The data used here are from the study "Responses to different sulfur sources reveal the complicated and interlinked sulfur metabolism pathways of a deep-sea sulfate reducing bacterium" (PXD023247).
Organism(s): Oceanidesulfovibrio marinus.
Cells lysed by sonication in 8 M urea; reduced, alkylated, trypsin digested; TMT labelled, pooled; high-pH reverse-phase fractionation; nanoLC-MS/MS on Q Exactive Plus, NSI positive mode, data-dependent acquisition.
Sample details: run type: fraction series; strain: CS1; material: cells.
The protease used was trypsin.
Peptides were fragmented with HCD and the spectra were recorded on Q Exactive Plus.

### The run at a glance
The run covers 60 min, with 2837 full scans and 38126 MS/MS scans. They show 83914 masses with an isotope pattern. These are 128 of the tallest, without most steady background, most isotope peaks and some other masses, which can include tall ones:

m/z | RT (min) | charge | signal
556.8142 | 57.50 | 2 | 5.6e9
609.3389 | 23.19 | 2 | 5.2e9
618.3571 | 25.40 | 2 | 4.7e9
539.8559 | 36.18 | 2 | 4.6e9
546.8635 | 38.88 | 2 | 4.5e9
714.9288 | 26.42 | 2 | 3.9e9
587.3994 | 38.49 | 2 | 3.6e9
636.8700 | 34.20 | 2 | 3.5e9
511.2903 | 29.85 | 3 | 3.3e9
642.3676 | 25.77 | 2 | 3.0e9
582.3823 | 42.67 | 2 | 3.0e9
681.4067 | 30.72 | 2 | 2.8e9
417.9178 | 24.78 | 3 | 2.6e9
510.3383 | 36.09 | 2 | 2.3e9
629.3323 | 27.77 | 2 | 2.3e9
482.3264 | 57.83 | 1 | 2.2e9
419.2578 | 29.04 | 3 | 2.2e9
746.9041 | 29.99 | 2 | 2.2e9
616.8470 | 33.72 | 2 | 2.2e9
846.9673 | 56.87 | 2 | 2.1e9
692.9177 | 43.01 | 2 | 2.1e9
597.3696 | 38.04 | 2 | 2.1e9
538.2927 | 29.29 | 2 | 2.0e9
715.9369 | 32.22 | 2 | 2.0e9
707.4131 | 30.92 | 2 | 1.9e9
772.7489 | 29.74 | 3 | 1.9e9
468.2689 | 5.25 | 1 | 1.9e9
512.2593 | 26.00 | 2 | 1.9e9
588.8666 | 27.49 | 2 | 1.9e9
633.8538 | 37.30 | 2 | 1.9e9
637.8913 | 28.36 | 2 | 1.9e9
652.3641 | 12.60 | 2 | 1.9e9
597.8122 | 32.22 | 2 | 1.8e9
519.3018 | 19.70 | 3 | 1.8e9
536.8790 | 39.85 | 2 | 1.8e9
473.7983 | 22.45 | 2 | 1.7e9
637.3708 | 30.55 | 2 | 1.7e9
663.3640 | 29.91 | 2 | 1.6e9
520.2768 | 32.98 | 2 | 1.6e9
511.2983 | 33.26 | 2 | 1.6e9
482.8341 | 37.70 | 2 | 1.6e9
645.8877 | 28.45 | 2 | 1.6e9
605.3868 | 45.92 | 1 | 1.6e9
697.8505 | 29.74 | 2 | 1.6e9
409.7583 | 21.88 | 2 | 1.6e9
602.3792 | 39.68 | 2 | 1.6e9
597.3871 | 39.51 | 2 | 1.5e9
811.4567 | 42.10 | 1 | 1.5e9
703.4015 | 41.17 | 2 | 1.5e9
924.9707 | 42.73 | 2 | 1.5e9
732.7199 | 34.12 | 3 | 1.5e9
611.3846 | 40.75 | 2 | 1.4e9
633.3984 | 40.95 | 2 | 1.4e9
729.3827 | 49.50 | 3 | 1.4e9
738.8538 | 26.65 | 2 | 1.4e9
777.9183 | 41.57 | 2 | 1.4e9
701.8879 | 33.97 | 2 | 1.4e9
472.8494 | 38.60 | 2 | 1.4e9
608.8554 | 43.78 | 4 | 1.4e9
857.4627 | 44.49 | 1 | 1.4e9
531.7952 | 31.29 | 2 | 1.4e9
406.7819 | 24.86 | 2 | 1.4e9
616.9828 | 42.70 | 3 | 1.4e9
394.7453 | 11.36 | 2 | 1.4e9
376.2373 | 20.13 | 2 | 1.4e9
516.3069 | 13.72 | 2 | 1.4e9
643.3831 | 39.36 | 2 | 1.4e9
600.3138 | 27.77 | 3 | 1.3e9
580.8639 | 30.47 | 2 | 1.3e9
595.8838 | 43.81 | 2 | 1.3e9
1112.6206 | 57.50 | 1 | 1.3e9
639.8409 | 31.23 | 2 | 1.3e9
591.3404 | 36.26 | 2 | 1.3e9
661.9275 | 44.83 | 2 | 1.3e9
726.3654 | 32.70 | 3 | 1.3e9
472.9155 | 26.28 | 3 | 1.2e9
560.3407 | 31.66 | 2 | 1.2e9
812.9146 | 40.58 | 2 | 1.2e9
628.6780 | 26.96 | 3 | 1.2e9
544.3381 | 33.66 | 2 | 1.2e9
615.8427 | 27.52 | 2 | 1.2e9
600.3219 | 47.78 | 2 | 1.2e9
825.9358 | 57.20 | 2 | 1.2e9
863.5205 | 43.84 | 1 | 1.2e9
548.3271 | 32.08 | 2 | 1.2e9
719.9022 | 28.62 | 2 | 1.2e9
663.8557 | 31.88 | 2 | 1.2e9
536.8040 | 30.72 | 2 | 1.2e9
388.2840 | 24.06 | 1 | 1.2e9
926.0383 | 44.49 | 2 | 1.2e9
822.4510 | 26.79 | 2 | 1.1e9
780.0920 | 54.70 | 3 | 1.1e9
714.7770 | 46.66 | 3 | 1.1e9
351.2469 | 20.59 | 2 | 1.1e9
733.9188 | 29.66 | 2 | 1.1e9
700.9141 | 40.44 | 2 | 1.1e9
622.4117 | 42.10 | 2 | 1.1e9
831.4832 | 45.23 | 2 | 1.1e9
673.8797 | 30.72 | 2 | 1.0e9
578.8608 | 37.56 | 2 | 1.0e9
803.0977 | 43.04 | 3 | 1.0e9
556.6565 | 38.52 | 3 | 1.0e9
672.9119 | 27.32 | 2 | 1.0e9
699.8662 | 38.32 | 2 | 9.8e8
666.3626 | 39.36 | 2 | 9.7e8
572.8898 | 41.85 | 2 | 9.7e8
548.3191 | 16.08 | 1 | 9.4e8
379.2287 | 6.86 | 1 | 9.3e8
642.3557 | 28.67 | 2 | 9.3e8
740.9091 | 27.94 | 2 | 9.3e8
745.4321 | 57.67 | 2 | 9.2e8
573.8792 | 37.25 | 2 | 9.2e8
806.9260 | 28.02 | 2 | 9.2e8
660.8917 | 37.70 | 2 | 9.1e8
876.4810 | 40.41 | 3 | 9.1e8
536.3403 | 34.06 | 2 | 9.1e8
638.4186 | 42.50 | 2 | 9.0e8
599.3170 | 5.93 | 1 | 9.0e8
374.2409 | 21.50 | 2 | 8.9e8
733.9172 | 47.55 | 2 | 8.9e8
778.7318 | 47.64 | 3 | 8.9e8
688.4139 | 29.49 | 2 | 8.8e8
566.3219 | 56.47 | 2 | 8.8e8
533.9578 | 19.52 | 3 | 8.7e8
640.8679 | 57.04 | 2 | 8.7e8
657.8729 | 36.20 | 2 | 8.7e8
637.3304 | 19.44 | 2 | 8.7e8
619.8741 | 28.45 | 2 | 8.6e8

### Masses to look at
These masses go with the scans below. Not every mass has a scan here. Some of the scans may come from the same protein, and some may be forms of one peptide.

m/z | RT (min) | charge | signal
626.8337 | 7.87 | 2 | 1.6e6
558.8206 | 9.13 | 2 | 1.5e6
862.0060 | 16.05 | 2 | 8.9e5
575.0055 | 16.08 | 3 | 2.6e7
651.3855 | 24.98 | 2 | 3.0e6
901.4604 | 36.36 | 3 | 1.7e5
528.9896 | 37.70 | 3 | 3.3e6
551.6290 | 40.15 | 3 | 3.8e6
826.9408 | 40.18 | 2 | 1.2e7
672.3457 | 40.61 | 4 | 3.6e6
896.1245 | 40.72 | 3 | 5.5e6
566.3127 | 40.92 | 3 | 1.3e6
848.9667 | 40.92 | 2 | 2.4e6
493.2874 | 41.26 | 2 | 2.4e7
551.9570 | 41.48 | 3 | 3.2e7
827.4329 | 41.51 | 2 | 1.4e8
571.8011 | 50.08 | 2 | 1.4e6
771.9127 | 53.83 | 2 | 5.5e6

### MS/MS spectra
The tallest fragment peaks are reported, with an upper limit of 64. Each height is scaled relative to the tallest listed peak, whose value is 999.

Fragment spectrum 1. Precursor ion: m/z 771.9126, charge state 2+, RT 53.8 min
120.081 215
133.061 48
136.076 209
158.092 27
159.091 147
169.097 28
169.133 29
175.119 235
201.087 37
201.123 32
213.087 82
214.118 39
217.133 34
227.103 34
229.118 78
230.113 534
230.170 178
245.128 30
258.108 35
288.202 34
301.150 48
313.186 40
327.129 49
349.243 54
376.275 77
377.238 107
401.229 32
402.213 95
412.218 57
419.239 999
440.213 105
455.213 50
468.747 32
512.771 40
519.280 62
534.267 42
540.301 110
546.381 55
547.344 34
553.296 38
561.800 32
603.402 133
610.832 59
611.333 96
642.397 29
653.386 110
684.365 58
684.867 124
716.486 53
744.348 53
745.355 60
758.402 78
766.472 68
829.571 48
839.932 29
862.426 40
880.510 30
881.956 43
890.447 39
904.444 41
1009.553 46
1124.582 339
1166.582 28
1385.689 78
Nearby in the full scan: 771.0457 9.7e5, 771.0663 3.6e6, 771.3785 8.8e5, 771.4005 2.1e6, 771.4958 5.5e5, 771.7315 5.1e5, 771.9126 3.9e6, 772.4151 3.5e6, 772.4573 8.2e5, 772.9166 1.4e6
Identified fragments: 175.119 is y1 +R; 419.239 is y3 +PF; 534.267 is y4 +D; 1166.582 is y9; 377.238 is b1 +[TMT6plex]-F; 540.301 is b2 +Y; 653.386 is b3 +L; 766.472 is b4 +L; 880.510 is b5 +N; 1009.553 is b6 +E; 1124.582 is b7 +D; 158.092 is y1-NH3; 401.229 is y3-H2O; 402.213 is y3-NH3; 349.243 is a1; 213.087 is int(DP); 217.133 is int(PF-CO); 245.128 is int(PF); 120.081 is F immonium; 136.076 is Y immonium; 230.170 is whole tag
Match: [TMT6plex]-FYLLNEDPFR
Conf.: confident, 99%
Protein: Porin family protein (DQK91_12955, A0A6P1ZGC4)

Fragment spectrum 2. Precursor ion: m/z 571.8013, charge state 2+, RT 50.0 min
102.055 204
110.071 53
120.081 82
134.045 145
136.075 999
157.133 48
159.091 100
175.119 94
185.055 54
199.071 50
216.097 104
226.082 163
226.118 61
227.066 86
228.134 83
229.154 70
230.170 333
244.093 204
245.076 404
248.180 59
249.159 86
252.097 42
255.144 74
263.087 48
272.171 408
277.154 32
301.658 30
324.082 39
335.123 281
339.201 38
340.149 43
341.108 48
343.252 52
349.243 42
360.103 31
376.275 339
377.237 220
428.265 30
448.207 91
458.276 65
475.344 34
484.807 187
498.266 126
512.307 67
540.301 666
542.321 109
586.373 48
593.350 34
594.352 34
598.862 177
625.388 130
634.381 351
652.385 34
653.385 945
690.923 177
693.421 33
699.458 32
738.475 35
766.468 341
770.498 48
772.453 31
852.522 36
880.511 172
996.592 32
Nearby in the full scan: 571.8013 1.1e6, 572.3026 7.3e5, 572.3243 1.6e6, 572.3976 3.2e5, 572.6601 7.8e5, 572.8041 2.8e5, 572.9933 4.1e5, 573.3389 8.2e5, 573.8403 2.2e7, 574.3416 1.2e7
Against scan 1, this peptide measures about 400.22 Da lighter. The peaks in common include scan 1's b1, b2, b3, b4 and b5. Moved by the same mass: that scan's y4 to 134.045 (y1 here).
Identified fragments: 134.045 is y1 +D; 263.087 is y2 +E; 377.237 is b1 +[TMT6plex]-F; 540.301 is b2 +Y; 653.385 is b3 +L; 766.468 is b4 +L; 880.511 is b5 +N; 245.076 is y2-H2O; 360.103 is y3-NH3; 349.243 is a1; 512.307 is a2; 625.388 is a3; 738.475 is a4; 216.097 is int(NE-CO); 226.082 is int(NE-H2O); 228.134 is int(LN); 244.093 is int(NE); 249.159 is int(YL-CO); 277.154 is int(YL); 102.055 is E immonium; 120.081 is F immonium; 136.075 is Y immonium; 230.170 is whole tag
Match: [TMT6plex]-FYLLNED
Conf.: confident, 98%
Protein: Porin family protein (DQK91_12955, A0A6P1ZGC4)

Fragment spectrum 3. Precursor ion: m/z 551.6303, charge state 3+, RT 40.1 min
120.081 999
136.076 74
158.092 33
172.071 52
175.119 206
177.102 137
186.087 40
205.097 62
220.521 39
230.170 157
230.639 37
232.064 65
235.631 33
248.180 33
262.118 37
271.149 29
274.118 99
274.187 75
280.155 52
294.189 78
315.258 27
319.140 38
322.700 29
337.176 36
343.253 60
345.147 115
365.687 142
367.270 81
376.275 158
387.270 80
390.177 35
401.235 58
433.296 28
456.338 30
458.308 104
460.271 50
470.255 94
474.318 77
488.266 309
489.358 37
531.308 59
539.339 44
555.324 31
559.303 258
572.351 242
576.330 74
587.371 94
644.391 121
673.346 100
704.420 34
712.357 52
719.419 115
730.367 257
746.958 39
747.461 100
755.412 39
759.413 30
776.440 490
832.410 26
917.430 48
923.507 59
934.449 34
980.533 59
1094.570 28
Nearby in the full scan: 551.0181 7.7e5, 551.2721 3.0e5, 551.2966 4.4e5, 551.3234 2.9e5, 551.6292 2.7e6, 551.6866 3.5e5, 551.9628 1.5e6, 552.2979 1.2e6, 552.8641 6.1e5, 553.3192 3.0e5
Identified fragments: 175.119 is y1 +R; 274.187 is y2 +V; 387.270 is y3 +L; 458.308 is y4 +A; 572.351 is y5 +N; 719.419 is y6 +F; 776.440 is y7 +G; 923.507 is y8 +F; 980.533 is y9 +G; 1094.570 is y10 +N; 401.235 is b2 +[TMT6plex]-GN; 488.266 is b3 +S; 559.303 is b4 +A; 673.346 is b5 +N; 730.367 is b6 +G; 934.449 is b8 +FG; 158.092 is y1-NH3; 555.324 is y5-NH3; 759.413 is y7-NH3; 470.255 is b3-H2O; 712.357 is b6-H2O; 917.430 is b8-NH3; 460.271 is a3; 531.308 is a4; 172.071 is int(NG); 177.102 is int(GF-CO); 186.087 is int(AN); 205.097 is int(GF); 262.118 is int(FN); 319.140 is int(NGF); 390.177 is int(ANGF); 120.081 is F immonium; 230.170 is whole tag
Match: [TMT6plex]-GNSANGFGFNALVR
Conf.: confident, 99%
Protein: Porin family protein (DQK91_12955, A0A6P1ZGC4)

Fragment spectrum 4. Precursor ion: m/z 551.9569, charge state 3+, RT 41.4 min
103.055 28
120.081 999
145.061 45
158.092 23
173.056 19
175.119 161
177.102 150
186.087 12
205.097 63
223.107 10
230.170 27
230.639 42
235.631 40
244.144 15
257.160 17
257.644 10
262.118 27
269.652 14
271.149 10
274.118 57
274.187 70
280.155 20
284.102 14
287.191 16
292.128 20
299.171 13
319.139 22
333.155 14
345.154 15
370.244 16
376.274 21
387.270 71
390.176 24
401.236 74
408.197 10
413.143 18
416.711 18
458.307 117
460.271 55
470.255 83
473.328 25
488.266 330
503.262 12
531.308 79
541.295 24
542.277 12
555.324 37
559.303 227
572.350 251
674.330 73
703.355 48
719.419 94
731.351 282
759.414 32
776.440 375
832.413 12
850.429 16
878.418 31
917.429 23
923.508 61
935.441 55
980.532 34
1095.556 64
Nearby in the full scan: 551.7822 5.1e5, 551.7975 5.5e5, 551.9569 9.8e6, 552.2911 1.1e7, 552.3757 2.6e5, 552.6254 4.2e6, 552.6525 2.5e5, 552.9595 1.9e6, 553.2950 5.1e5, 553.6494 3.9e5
Against scan 3, this peptide measures about 0.98 Da heavier. Shared peaks include that scan's y2, y3, y4, y5, y6, y7, y8 and y9. Moved by the same mass: that scan's b5 to 674.330, b6 to 731.351, b8 to 935.441, y10 to 1095.556.
Identified fragments: 175.119 is y1 +R; 274.187 is y2 +V; 387.270 is y3 +L; 458.307 is y4 +A; 572.350 is y5 +N; 719.419 is y6 +F; 776.440 is y7 +G; 923.508 is y8 +F; 980.532 is y9 +G; 1095.556 is y10 +N[Deamidated]; 287.191 is b1 +[TMT6plex]-G; 401.236 is b2 +N; 488.266 is b3 +S; 559.303 is b4 +A; 674.330 is b5 +N[Deamidated]; 731.351 is b6 +G; 878.418 is b7 +F; 935.441 is b8 +G; 158.092 is y1-NH3; 257.160 is y2-NH3; 370.244 is y3-NH3; 555.324 is y5-NH3; 759.414 is y7-NH3; 470.255 is b3-H2O; 541.295 is b4-H2O; 542.277 is b4-NH3; 917.429 is b8-H2O; 460.271 is a3; 531.308 is a4; 703.355 is a6; 850.429 is a7; 145.061 is int(N[Deamidated]G-CO); 173.056 is int(N[Deamidated]G); 177.102 is int(GF-CO); 186.087 is int(NA); 205.097 is int(GF); 262.118 is int(FN); 299.171 is int(NAL); 319.139 is int(GFN); 333.155 is int(FNA); 390.176 is int(GFNA); 120.081 is F immonium; 230.170 is whole tag
Match: [TMT6plex]-GNSAN[Deamidated]GFGFNALVR
Conf.: confident, 99%
Protein: Porin family protein (DQK91_12955, A0A6P1ZGC4)

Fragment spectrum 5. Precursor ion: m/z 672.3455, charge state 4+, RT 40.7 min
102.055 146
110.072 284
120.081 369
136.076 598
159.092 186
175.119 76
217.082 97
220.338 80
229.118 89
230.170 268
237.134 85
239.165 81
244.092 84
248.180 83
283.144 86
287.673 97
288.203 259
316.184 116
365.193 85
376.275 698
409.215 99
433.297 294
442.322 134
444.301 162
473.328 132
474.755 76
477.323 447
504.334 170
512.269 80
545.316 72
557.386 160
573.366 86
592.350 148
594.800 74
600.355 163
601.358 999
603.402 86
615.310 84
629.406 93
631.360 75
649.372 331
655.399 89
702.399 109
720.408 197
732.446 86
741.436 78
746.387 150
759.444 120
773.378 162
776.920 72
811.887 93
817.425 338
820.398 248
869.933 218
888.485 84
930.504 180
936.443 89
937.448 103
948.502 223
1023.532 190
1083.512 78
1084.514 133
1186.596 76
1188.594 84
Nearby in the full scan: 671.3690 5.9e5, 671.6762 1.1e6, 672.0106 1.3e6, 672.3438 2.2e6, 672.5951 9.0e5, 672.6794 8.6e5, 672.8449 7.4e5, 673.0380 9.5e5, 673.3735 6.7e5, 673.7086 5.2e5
Identified fragments: 376.275 is y1 +K[TMT6plex]; 477.323 is y2 +T; 239.165 is y2²⁺; 592.350 is y3 +D; 649.372 is y4 +G; 720.408 is y5 +A; 948.502 is y7 +PM; 474.755 is y7²⁺; 444.301 is b2 +[TMT6plex]-TL; 557.386 is b3 +L; 759.444 is b5 +DS; 888.485 is b6 +E; 1188.594 is b9 +GNE; 820.398 is b12²⁺ +WQH; 869.933 is b13²⁺ +V; 287.673 is y3-H2O²⁺; 631.360 is y4-H2O; 316.184 is y4-H2O²⁺; 702.399 is y5-H2O; 741.436 is b5-H2O; 811.887 is b12-NH3²⁺; 217.082 is int(SE); 229.118 is int(LD); 237.134 is int(HV); 244.092 is int(NE); 365.193 is int(QHV); 102.055 is E immonium; 110.072 is H immonium; 159.092 is W immonium; 230.170 is whole tag
Match: [TMT6plex]-TLLDSEGNEWQHVPMAGDTK[TMT6plex]
Conf.: confident, 99%
Protein: Uncharacterized protein (E8L03_20305, A0ABX6NLV5)

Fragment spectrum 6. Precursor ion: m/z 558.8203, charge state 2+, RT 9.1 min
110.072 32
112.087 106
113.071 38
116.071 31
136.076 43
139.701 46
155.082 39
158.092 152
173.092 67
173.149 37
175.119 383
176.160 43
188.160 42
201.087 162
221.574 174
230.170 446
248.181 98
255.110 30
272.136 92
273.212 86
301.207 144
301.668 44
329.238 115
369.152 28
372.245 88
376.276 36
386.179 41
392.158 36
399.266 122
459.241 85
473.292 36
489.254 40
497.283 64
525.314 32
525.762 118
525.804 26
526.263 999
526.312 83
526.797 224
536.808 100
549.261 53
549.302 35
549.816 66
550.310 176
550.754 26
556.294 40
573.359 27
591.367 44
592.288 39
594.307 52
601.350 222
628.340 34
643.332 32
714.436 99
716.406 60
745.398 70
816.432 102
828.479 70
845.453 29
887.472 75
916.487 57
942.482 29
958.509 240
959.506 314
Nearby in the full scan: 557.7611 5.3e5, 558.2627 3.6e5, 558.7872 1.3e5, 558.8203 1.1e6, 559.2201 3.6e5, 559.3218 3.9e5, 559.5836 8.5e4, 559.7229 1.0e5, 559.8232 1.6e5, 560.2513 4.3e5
Identified fragments: 175.119 is y1 +R; 745.398 is y6; 816.432 is y7 +A; 301.207 is b1 +[TMT6plex]-A; 372.245 is b2 +A; 473.292 is b3 +T; 601.350 is b4 +Q; 714.436 is b5 +I; 828.479 is b6 +N; 158.092 is y1-NH3; 272.136 is y2-NH3; 386.179 is y3-NH3; 273.212 is a1; 573.359 is a4; 549.816 is precursor-H2O²⁺; 550.310 is precursor-NH3²⁺; 112.087 is R-NH3 immonium; 230.170 is whole tag
Match: [TMT6plex]-AATQINNR
Conf.: confident, 99%
Protein: Glutamate/aspartate import permease protein GltK (DQK91_12585, A0A6P1ZI45)

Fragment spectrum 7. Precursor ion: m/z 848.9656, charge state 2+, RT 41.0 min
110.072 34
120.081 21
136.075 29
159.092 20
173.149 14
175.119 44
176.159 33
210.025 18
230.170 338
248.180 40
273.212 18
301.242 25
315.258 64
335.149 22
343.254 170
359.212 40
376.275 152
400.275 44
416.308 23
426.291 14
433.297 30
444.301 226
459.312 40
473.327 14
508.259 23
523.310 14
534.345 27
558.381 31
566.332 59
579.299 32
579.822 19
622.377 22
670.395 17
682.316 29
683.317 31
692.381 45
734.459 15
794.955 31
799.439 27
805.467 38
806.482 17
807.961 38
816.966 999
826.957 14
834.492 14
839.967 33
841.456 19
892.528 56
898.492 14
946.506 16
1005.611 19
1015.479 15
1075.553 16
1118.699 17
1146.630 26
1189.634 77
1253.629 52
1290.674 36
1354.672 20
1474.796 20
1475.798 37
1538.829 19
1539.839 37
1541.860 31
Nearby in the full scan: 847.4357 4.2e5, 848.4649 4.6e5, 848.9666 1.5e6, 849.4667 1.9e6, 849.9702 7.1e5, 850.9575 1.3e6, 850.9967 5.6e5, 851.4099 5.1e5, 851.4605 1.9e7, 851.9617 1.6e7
Identified fragments: 376.275 is y1 +K[TMT6plex]; 523.310 is y2 +M[Oxidation]; 622.377 is y3 +V; 898.492 is y5 +FE; 1253.629 is y8 +PEE; 1354.672 is y9 +T; 343.254 is b1 +[TMT6plex]-L; 444.301 is b2 +T; 670.395 is b4 +PE; 799.439 is b5 +E; 946.506 is b6 +F; 1075.553 is b7 +E; 459.312 is y2-CH4SO; 558.381 is y3-CH4SO; 834.492 is y5-CH4SO; 1189.634 is y8-CH4SO; 1290.674 is y9-CH4SO; 426.291 is b2-H2O; 315.258 is a1; 416.308 is a2; 816.966 is precursor-CH4SO²⁺; 120.081 is F immonium; 230.170 is whole tag
Match: [TMT6plex]-LTPEEFEVM[Oxidation]K[TMT6plex]
Conf.: confident, 99%
Protein: Response regulator (DQK91_14390, A0A6P1ZDE0)

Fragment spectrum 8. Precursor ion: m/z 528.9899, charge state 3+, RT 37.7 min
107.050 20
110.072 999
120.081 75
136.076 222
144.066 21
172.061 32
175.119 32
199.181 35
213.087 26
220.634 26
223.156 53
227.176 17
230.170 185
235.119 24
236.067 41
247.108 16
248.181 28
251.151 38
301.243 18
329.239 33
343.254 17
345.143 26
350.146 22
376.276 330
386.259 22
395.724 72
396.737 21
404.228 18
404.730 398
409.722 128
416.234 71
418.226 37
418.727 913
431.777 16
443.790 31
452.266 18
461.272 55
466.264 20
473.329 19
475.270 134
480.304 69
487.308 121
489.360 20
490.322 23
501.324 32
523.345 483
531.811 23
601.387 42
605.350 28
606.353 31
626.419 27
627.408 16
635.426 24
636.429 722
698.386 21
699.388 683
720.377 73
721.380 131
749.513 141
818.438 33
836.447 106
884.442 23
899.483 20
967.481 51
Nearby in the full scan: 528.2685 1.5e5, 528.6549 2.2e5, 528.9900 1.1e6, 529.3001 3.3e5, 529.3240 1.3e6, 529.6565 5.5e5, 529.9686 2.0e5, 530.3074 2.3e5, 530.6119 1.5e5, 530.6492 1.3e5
Identified fragments: 376.276 is y1 +K[TMT6plex]; 523.345 is y2 +F; 636.429 is y3 +L; 749.513 is y4 +I; 443.790 is y5²⁺ +H; 329.239 is b1 +[TMT6plex]-V; 386.259 is b2 +G; 487.308 is b3 +T; 699.388 is b5 +PD; 836.447 is b6 +H; 418.727 is b6²⁺; 475.270 is b7²⁺ +I; 531.811 is b8²⁺ +L; 605.350 is b9²⁺ +F; 818.438 is b6-H2O; 409.722 is b6-H2O²⁺; 466.264 is b7-H2O²⁺; 301.243 is a1; 199.181 is int(IL-CO); 213.087 is int(PD); 223.156 is int(HI-CO); 227.176 is int(IL); 251.151 is int(HI); 350.146 is int(PDH); 110.072 is H immonium; 120.081 is F immonium; 230.170 is whole tag
Match: [TMT6plex]-VGTPDHILFK[TMT6plex]
Conf.: confident, 99%
Protein: Response regulator (DQK91_14390, A0A6P1ZDE0)

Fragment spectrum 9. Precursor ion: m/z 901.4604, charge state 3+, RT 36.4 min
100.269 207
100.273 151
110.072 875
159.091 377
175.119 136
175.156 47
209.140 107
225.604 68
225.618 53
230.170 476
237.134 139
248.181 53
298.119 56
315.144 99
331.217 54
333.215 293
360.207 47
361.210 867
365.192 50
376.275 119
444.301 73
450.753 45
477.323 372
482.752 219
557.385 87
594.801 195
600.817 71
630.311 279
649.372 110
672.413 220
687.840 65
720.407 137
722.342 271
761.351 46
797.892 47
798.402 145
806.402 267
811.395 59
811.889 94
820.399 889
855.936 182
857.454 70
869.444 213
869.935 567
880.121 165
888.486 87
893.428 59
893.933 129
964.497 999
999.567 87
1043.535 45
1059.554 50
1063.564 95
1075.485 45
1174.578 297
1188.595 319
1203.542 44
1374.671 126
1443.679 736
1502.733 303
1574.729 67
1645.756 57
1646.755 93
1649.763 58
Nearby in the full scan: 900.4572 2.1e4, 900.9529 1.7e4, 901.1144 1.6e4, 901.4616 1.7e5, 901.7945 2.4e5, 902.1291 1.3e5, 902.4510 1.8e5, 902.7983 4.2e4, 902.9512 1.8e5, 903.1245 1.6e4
Against scan 5, the neutral mass is about 16.01 Da heavier. The peaks in common include scan 5's b6, b9, b12²⁺, b13²⁺, y1, y2, y4 and y5. Moved by the same mass, divided by the ion's charge: scan 5's y7 to 964.497, y7²⁺ to 482.752.
Identified fragments: 376.275 is y1 +K[TMT6plex]; 477.323 is y2 +T; 649.372 is y4 +GD; 720.407 is y5 +A; 964.497 is y7 +PM[Oxidation]; 482.752 is y7²⁺; 1063.564 is y8 +V; 600.817 is y9²⁺ +H; 331.217 is b1 +[TMT6plex]-T; 444.301 is b2 +L; 557.385 is b3 +L; 672.413 is b4 +D; 888.486 is b6 +SE; 1059.554 is b8 +GN; 1188.595 is b9 +E; 1374.671 is b10 +W; 1502.733 is b11 +Q; 820.399 is b12²⁺ +H; 869.935 is b13²⁺ +V; 450.753 is y7-CH4SO²⁺; 999.567 is y8-CH4SO; 811.395 is b12-H2O²⁺; 811.889 is b12-NH3²⁺; 880.121 is precursor-CH4SO³⁺; 209.140 is int(HV-CO); 237.134 is int(HV); 315.144 is int(WQ); 365.192 is int(QHV); 110.072 is H immonium; 159.091 is W immonium; 230.170 is whole tag
Match: [TMT6plex]-TLLDSEGNEWQHVPM[Oxidation]AGDTK[TMT6plex]
Conf.: confident, 98%
Protein: Uncharacterized protein (E8L03_20305, A0ABX6NLV5)

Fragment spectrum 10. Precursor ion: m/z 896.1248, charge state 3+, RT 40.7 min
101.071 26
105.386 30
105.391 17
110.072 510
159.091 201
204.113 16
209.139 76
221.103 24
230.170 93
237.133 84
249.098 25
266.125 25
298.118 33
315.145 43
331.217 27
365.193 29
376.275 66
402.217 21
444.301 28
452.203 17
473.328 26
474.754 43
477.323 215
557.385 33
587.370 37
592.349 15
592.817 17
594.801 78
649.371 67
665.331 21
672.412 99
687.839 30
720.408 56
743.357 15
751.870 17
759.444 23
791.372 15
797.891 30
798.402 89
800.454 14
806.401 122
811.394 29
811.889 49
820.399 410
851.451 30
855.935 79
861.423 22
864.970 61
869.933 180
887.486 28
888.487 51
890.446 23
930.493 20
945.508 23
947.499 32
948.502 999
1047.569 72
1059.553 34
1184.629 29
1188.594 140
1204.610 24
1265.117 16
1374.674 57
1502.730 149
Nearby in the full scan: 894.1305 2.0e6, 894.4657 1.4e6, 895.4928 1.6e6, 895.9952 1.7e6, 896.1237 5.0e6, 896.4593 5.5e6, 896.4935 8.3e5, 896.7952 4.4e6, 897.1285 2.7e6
Same neutral mass as scan 5, in a different charge state and at about the same time. Shared peaks include that scan's b13²⁺, y1, y2, y3, y4, y5, y7 and y7²⁺.
Identified fragments: 376.275 is y1 +K[TMT6plex]; 477.323 is y2 +T; 592.349 is y3 +D; 649.371 is y4 +G; 720.408 is y5 +A; 851.451 is y6 +M; 948.502 is y7 +P; 474.754 is y7²⁺; 1047.569 is y8 +V; 1184.629 is y9 +H; 592.817 is y9²⁺; 331.217 is b1 +[TMT6plex]-T; 444.301 is b2 +L; 557.385 is b3 +L; 672.412 is b4 +D; 759.444 is b5 +S; 888.487 is b6 +E; 945.508 is b7 +G; 1059.553 is b8 +N; 1188.594 is b9 +E; 1374.674 is b10 +W; 1502.730 is b11 +Q; 820.399 is b12²⁺ +H; 869.933 is b13²⁺ +V; 930.493 is y7-H2O; 811.394 is b12-H2O²⁺; 811.889 is b12-NH3²⁺; 861.423 is b13-NH3²⁺; 890.446 is precursor-NH3³⁺; 209.139 is int(HV-CO); 237.133 is int(HV); 266.125 is int(QH); 315.145 is int(WQ); 365.193 is int(QHV); 452.203 is int(WQH); 101.071 is Q immonium; 110.072 is H immonium; 159.091 is W immonium; 230.170 is whole tag
Match: [TMT6plex]-TLLDSEGNEWQHVPMAGDTK[TMT6plex]
Conf.: confident, 99%
Protein: Uncharacterized protein (E8L03_20305, A0ABX6NLV5)

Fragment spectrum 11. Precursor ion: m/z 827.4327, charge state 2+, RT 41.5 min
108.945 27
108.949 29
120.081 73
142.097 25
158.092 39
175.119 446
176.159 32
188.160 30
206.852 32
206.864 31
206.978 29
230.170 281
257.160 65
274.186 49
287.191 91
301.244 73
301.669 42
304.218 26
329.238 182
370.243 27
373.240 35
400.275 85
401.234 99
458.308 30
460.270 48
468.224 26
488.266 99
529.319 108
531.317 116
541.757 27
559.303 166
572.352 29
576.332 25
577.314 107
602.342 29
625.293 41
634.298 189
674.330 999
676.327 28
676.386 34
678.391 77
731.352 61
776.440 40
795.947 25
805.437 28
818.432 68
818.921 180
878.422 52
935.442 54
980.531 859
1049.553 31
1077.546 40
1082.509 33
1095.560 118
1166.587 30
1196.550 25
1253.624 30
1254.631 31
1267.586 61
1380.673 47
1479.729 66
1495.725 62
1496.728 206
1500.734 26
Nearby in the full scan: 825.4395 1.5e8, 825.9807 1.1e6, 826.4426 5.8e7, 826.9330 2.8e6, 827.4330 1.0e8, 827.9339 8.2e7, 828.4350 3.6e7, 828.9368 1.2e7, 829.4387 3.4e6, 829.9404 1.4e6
Same neutral mass as scan 4, at another charge and at about the same time. Shared peaks include scan 4's b8, y1, y2, y4, y5, y7, y9 and y10.
Identified fragments: 175.119 is y1 +R; 274.186 is y2 +V; 458.308 is y4 +AL; 572.352 is y5 +N; 776.440 is y7 +GF; 980.531 is y9 +GF; 1095.560 is y10 +N[Deamidated]; 1166.587 is y11 +A; 1253.624 is y12 +S; 287.191 is b1 +[TMT6plex]-G; 401.234 is b2 +N; 488.266 is b3 +S; 559.303 is b4 +A; 674.330 is b5 +N[Deamidated]; 731.352 is b6 +G; 878.422 is b7 +F; 935.442 is b8 +G; 1082.509 is b9 +F; 1196.550 is b10 +N; 1267.586 is b11 +A; 1380.673 is b12 +L; 1479.729 is b13 +V; 158.092 is y1-NH3; 257.160 is y2-NH3; 370.243 is y3-NH3; 373.240 is a2; 460.270 is a3; 818.432 is precursor-H2O²⁺; 818.921 is precursor-NH3²⁺; 120.081 is F immonium; 230.170 is whole tag; 1254.631 is y12 isotope
Match: [TMT6plex]-GNSAN[Deamidated]GFGFNALVR
Conf.: confident, 99%
Protein: Porin family protein (DQK91_12955, A0A6P1ZGC4)

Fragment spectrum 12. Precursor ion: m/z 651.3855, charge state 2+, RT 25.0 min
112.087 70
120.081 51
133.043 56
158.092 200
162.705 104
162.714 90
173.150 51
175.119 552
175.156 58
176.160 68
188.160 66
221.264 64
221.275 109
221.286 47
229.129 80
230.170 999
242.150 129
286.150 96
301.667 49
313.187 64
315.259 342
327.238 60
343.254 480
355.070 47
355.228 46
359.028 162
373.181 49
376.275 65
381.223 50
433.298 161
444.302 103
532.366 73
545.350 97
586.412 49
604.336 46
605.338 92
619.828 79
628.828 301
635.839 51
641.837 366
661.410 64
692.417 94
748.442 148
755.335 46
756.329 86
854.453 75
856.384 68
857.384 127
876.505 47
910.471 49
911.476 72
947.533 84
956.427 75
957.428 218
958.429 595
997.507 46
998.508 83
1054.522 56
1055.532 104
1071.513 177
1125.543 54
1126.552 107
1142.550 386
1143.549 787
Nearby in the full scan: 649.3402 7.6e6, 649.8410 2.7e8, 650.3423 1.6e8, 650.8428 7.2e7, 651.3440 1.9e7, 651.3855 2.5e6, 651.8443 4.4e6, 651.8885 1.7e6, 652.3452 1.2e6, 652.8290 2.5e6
Identified fragments: 376.275 is y1 +K[TMT6plex]; 433.298 is y2 +G; 532.366 is y3 +V; 661.410 is y4 +E; 748.442 is y5 +S; 876.505 is y6 +Q; 947.533 is y7 +A; 242.150 is b3 +ALG; 230.170 is whole tag
Match: ALGIAQSEVGK[TMT6plex]
Conf.: fairly confident, 90%
Protein: DUF1318 domain-containing protein (DQK91_18430, A0A6P1ZCP3)

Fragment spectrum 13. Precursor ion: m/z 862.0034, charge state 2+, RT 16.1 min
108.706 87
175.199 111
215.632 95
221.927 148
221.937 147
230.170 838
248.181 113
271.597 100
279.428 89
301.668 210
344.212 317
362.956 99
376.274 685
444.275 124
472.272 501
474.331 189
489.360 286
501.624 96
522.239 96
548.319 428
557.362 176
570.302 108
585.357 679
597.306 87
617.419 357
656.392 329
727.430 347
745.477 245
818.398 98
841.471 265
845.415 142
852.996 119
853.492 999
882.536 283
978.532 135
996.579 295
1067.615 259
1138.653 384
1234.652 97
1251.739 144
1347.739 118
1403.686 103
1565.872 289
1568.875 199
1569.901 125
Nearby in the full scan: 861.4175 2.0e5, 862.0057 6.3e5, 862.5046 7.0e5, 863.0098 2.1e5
Identified fragments: 376.274 is y1 +K[TMT6plex]; 489.360 is y2 +L; 617.419 is y3 +Q; 745.477 is y4 +Q; 882.536 is y5 +H; 996.579 is y6 +N; 1067.615 is y7 +A; 1138.653 is y8 +A; 1251.739 is y9 +I; 344.212 is b1 +[TMT6plex]-N; 472.272 is b2 +Q; 585.357 is b3 +I; 656.392 is b4 +A; 727.430 is b5 +A; 841.471 is b6 +N; 978.532 is b7 +H; 1234.652 is b9 +QQ; 1347.739 is b10 +L; 444.275 is a2; 557.362 is a3; 852.996 is precursor-H2O²⁺; 853.492 is precursor-NH3²⁺; 230.170 is whole tag
Match: [TMT6plex]-NQIAANHQQLK[TMT6plex]
Conf.: confident, 99%
Protein: DUF1318 domain-containing protein (DQK91_18430, A0A6P1ZCP3)

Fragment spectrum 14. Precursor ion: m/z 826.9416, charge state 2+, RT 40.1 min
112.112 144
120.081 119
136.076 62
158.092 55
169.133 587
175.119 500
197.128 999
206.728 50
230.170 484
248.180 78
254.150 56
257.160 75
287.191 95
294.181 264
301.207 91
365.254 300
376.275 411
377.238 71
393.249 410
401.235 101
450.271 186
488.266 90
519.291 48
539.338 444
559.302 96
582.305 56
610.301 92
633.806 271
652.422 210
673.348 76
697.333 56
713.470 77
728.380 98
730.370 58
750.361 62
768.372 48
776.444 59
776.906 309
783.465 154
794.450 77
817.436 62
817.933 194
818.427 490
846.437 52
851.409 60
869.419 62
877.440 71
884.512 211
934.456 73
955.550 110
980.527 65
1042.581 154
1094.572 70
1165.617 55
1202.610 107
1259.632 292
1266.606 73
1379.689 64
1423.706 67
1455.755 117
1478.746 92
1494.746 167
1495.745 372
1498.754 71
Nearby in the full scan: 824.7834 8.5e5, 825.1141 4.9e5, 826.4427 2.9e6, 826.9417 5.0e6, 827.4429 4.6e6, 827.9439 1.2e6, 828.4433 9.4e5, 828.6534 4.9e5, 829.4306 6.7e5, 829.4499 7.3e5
The same neutral mass as scan 3, in a different charge state and at about the same time. Shared peaks include that scan's b4, b5, b6, b8, y1, y7, y9 and y10.
Identified fragments: 175.119 is y1 +R; 776.444 is y7; 980.527 is y9 +GF; 1094.572 is y10 +N; 1165.617 is y11 +A; 287.191 is b1 +[TMT6plex]-G; 401.235 is b2 +N; 488.266 is b3 +S; 559.302 is b4 +A; 673.348 is b5 +N; 730.370 is b6 +G; 877.440 is b7 +F; 934.456 is b8 +G; 1266.606 is b11 +FNA; 1379.689 is b12 +L; 1478.746 is b13 +V; 158.092 is y1-NH3; 257.160 is y2-NH3; 817.933 is precursor-H2O²⁺; 818.427 is precursor-NH3²⁺; 120.081 is F immonium; 230.170 is whole tag
Match: [TMT6plex]-GNSANGFGFNALVR
Conf.: confident, 99%
Protein: Porin family protein (DQK91_12955, A0A6P1ZGC4)

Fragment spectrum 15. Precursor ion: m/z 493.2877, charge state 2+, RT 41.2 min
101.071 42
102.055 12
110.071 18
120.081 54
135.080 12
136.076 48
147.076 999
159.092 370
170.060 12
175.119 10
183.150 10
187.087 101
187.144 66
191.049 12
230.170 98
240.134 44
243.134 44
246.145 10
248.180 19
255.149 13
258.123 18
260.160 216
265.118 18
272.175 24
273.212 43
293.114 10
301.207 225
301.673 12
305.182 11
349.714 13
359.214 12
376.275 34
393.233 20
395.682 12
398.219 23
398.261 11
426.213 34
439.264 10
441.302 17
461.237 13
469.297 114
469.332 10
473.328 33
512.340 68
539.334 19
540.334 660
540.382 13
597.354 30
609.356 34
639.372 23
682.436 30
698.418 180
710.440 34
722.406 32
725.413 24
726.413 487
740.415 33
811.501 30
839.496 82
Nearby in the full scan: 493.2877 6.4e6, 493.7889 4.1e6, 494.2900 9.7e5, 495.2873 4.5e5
Identified fragments: 147.076 is y1 +Q; 260.160 is y2 +L; 301.207 is b1 +[TMT6plex]-A; 398.261 is b2 +P; 469.297 is b3 +A; 540.334 is b4 +A; 726.413 is b5 +W; 839.496 is b6 +L; 243.134 is y2-NH3; 273.212 is a1; 441.302 is a3; 512.340 is a4; 698.418 is a5; 811.501 is a6; 240.134 is int(PAA); 258.123 is int(AW); 426.213 is int(PAAW); 101.071 is Q immonium; 159.092 is W immonium; 230.170 is whole tag
Match: [TMT6plex]-APAAWLQ
Conf.: leaning, 70%
Protein: DUF1318 domain-containing protein (DQK91_18430, A0A6P1ZCP3), if the peptide is right

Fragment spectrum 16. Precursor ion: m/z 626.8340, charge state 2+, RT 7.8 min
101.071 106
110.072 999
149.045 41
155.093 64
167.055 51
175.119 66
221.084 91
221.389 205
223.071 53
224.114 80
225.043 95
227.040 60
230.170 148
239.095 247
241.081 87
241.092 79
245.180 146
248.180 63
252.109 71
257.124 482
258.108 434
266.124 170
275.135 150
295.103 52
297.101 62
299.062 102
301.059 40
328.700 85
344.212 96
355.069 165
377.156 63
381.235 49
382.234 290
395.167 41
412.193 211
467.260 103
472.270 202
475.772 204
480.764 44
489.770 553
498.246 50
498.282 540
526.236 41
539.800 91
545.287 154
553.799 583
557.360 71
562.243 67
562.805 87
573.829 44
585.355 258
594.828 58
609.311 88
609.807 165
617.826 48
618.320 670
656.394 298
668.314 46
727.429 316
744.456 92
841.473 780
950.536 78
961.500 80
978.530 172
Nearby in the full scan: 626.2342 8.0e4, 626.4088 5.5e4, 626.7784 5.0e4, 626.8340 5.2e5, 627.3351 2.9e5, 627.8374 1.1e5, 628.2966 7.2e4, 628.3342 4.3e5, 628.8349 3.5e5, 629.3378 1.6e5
Relative to scan 13, this peptide measures about 470.34 Da lighter. Shared peaks include that scan's b1, b2, b3, b4, b5, b6 and b7. Moved by the same mass: scan 13's y4 to 275.135 (y2 here), y5 to 412.193 (y3 here), y6 to 526.236 (y4 here), y8 to 668.314 (y6 here).
Identified fragments: 275.135 is y2 +QQ; 412.193 is y3 +H; 526.236 is y4 +N; 668.314 is y6 +AA; 344.212 is b1 +[TMT6plex]-N; 472.270 is b2 +Q; 585.355 is b3 +I; 656.394 is b4 +A; 727.429 is b5 +A; 841.473 is b6 +N; 978.530 is b7 +H; 489.770 is b7²⁺; 553.799 is b8²⁺ +Q; 257.124 is y2-H2O; 258.108 is y2-NH3; 395.167 is y3-NH3; 961.500 is b7-NH3; 480.764 is b7-H2O²⁺; 545.287 is b8-NH3²⁺; 557.360 is a3; 950.536 is a7; 617.826 is precursor-H2O²⁺; 618.320 is precursor-NH3²⁺; 224.114 is int(NH-CO); 252.109 is int(NH); 266.124 is int(HQ); 101.071 is Q immonium; 110.072 is H immonium; 230.170 is whole tag
Match: [TMT6plex]-NQIAANHQQ
Conf.: confident, 99%
Protein: DUF1318 domain-containing protein (DQK91_18430, A0A6P1ZCP3)

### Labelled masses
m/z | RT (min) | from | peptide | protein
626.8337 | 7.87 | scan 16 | [TMT6plex]-NQIAANHQQ | DUF1318 domain-containing protein (A0A6P1ZCP3)
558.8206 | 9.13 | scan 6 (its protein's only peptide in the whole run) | [TMT6plex]-AATQINNR | Glutamate/aspartate import permease protein GltK (A0A6P1ZI45) (rests on one peptide)
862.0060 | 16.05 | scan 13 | [TMT6plex]-NQIAANHQQLK[TMT6plex] | DUF1318 domain-containing protein (A0A6P1ZCP3)
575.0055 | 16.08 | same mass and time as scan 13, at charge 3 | [TMT6plex]-NQIAANHQQLK[TMT6plex] | DUF1318 domain-containing protein (A0A6P1ZCP3)
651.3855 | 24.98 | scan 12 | ALGIAQSEVGK[TMT6plex] | DUF1318 domain-containing protein (A0A6P1ZCP3)
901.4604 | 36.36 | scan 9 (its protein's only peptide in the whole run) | [TMT6plex]-TLLDSEGNEWQHVPM[Oxidation]AGDTK[TMT6plex] | Uncharacterized protein (A0ABX6NLV5) (rests on one peptide)
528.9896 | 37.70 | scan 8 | [TMT6plex]-VGTPDHILFK[TMT6plex] | Response regulator (A0A6P1ZDE0)
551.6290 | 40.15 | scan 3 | [TMT6plex]-GNSANGFGFNALVR | Porin family protein (A0A6P1ZGC4)
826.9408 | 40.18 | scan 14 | [TMT6plex]-GNSANGFGFNALVR | Porin family protein (A0A6P1ZGC4)
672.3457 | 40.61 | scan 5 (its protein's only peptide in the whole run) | [TMT6plex]-TLLDSEGNEWQHVPMAGDTK[TMT6plex] | Uncharacterized protein (A0ABX6NLV5) (rests on one peptide)
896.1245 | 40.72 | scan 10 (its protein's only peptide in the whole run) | [TMT6plex]-TLLDSEGNEWQHVPMAGDTK[TMT6plex] | Uncharacterized protein (A0ABX6NLV5) (rests on one peptide)
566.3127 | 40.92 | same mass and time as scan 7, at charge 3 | [TMT6plex]-LTPEEFEVM[Oxidation]K[TMT6plex] | Response regulator (A0A6P1ZDE0)
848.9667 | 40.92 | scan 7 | [TMT6plex]-LTPEEFEVM[Oxidation]K[TMT6plex] | Response regulator (A0A6P1ZDE0)
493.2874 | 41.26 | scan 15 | [TMT6plex]-APAAWLQ (uncertain) | DUF1318 domain-containing protein (A0A6P1ZCP3), if the peptide is right
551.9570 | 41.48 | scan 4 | [TMT6plex]-GNSAN[Deamidated]GFGFNALVR | Porin family protein (A0A6P1ZGC4)
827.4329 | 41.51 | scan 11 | [TMT6plex]-GNSAN[Deamidated]GFGFNALVR | Porin family protein (A0A6P1ZGC4)
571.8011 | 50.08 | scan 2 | [TMT6plex]-FYLLNED | Porin family protein (A0A6P1ZGC4)
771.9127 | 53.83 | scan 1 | [TMT6plex]-FYLLNEDPFR | Porin family protein (A0A6P1ZGC4)

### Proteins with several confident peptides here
- Scans 1, 2, 3, 4, 11 and 14: 3 peptides of Porin family protein (DQK91_12955, A0A6P1ZGC4). These scans cover residues 88-111 of its 183 residues.
- Scans 7 and 8: 2 peptides of Response regulator (DQK91_14390, A0A6P1ZDE0). These scans cover residues 213-222 and 226-235 of its 363 residues.
- Scans 12, 13 and 16: 3 peptides of DUF1318 domain-containing protein (DQK91_18430, A0A6P1ZCP3). These scans cover residues 96-106 and 159-169 of its 188 residues. Scan 15 may belong here too.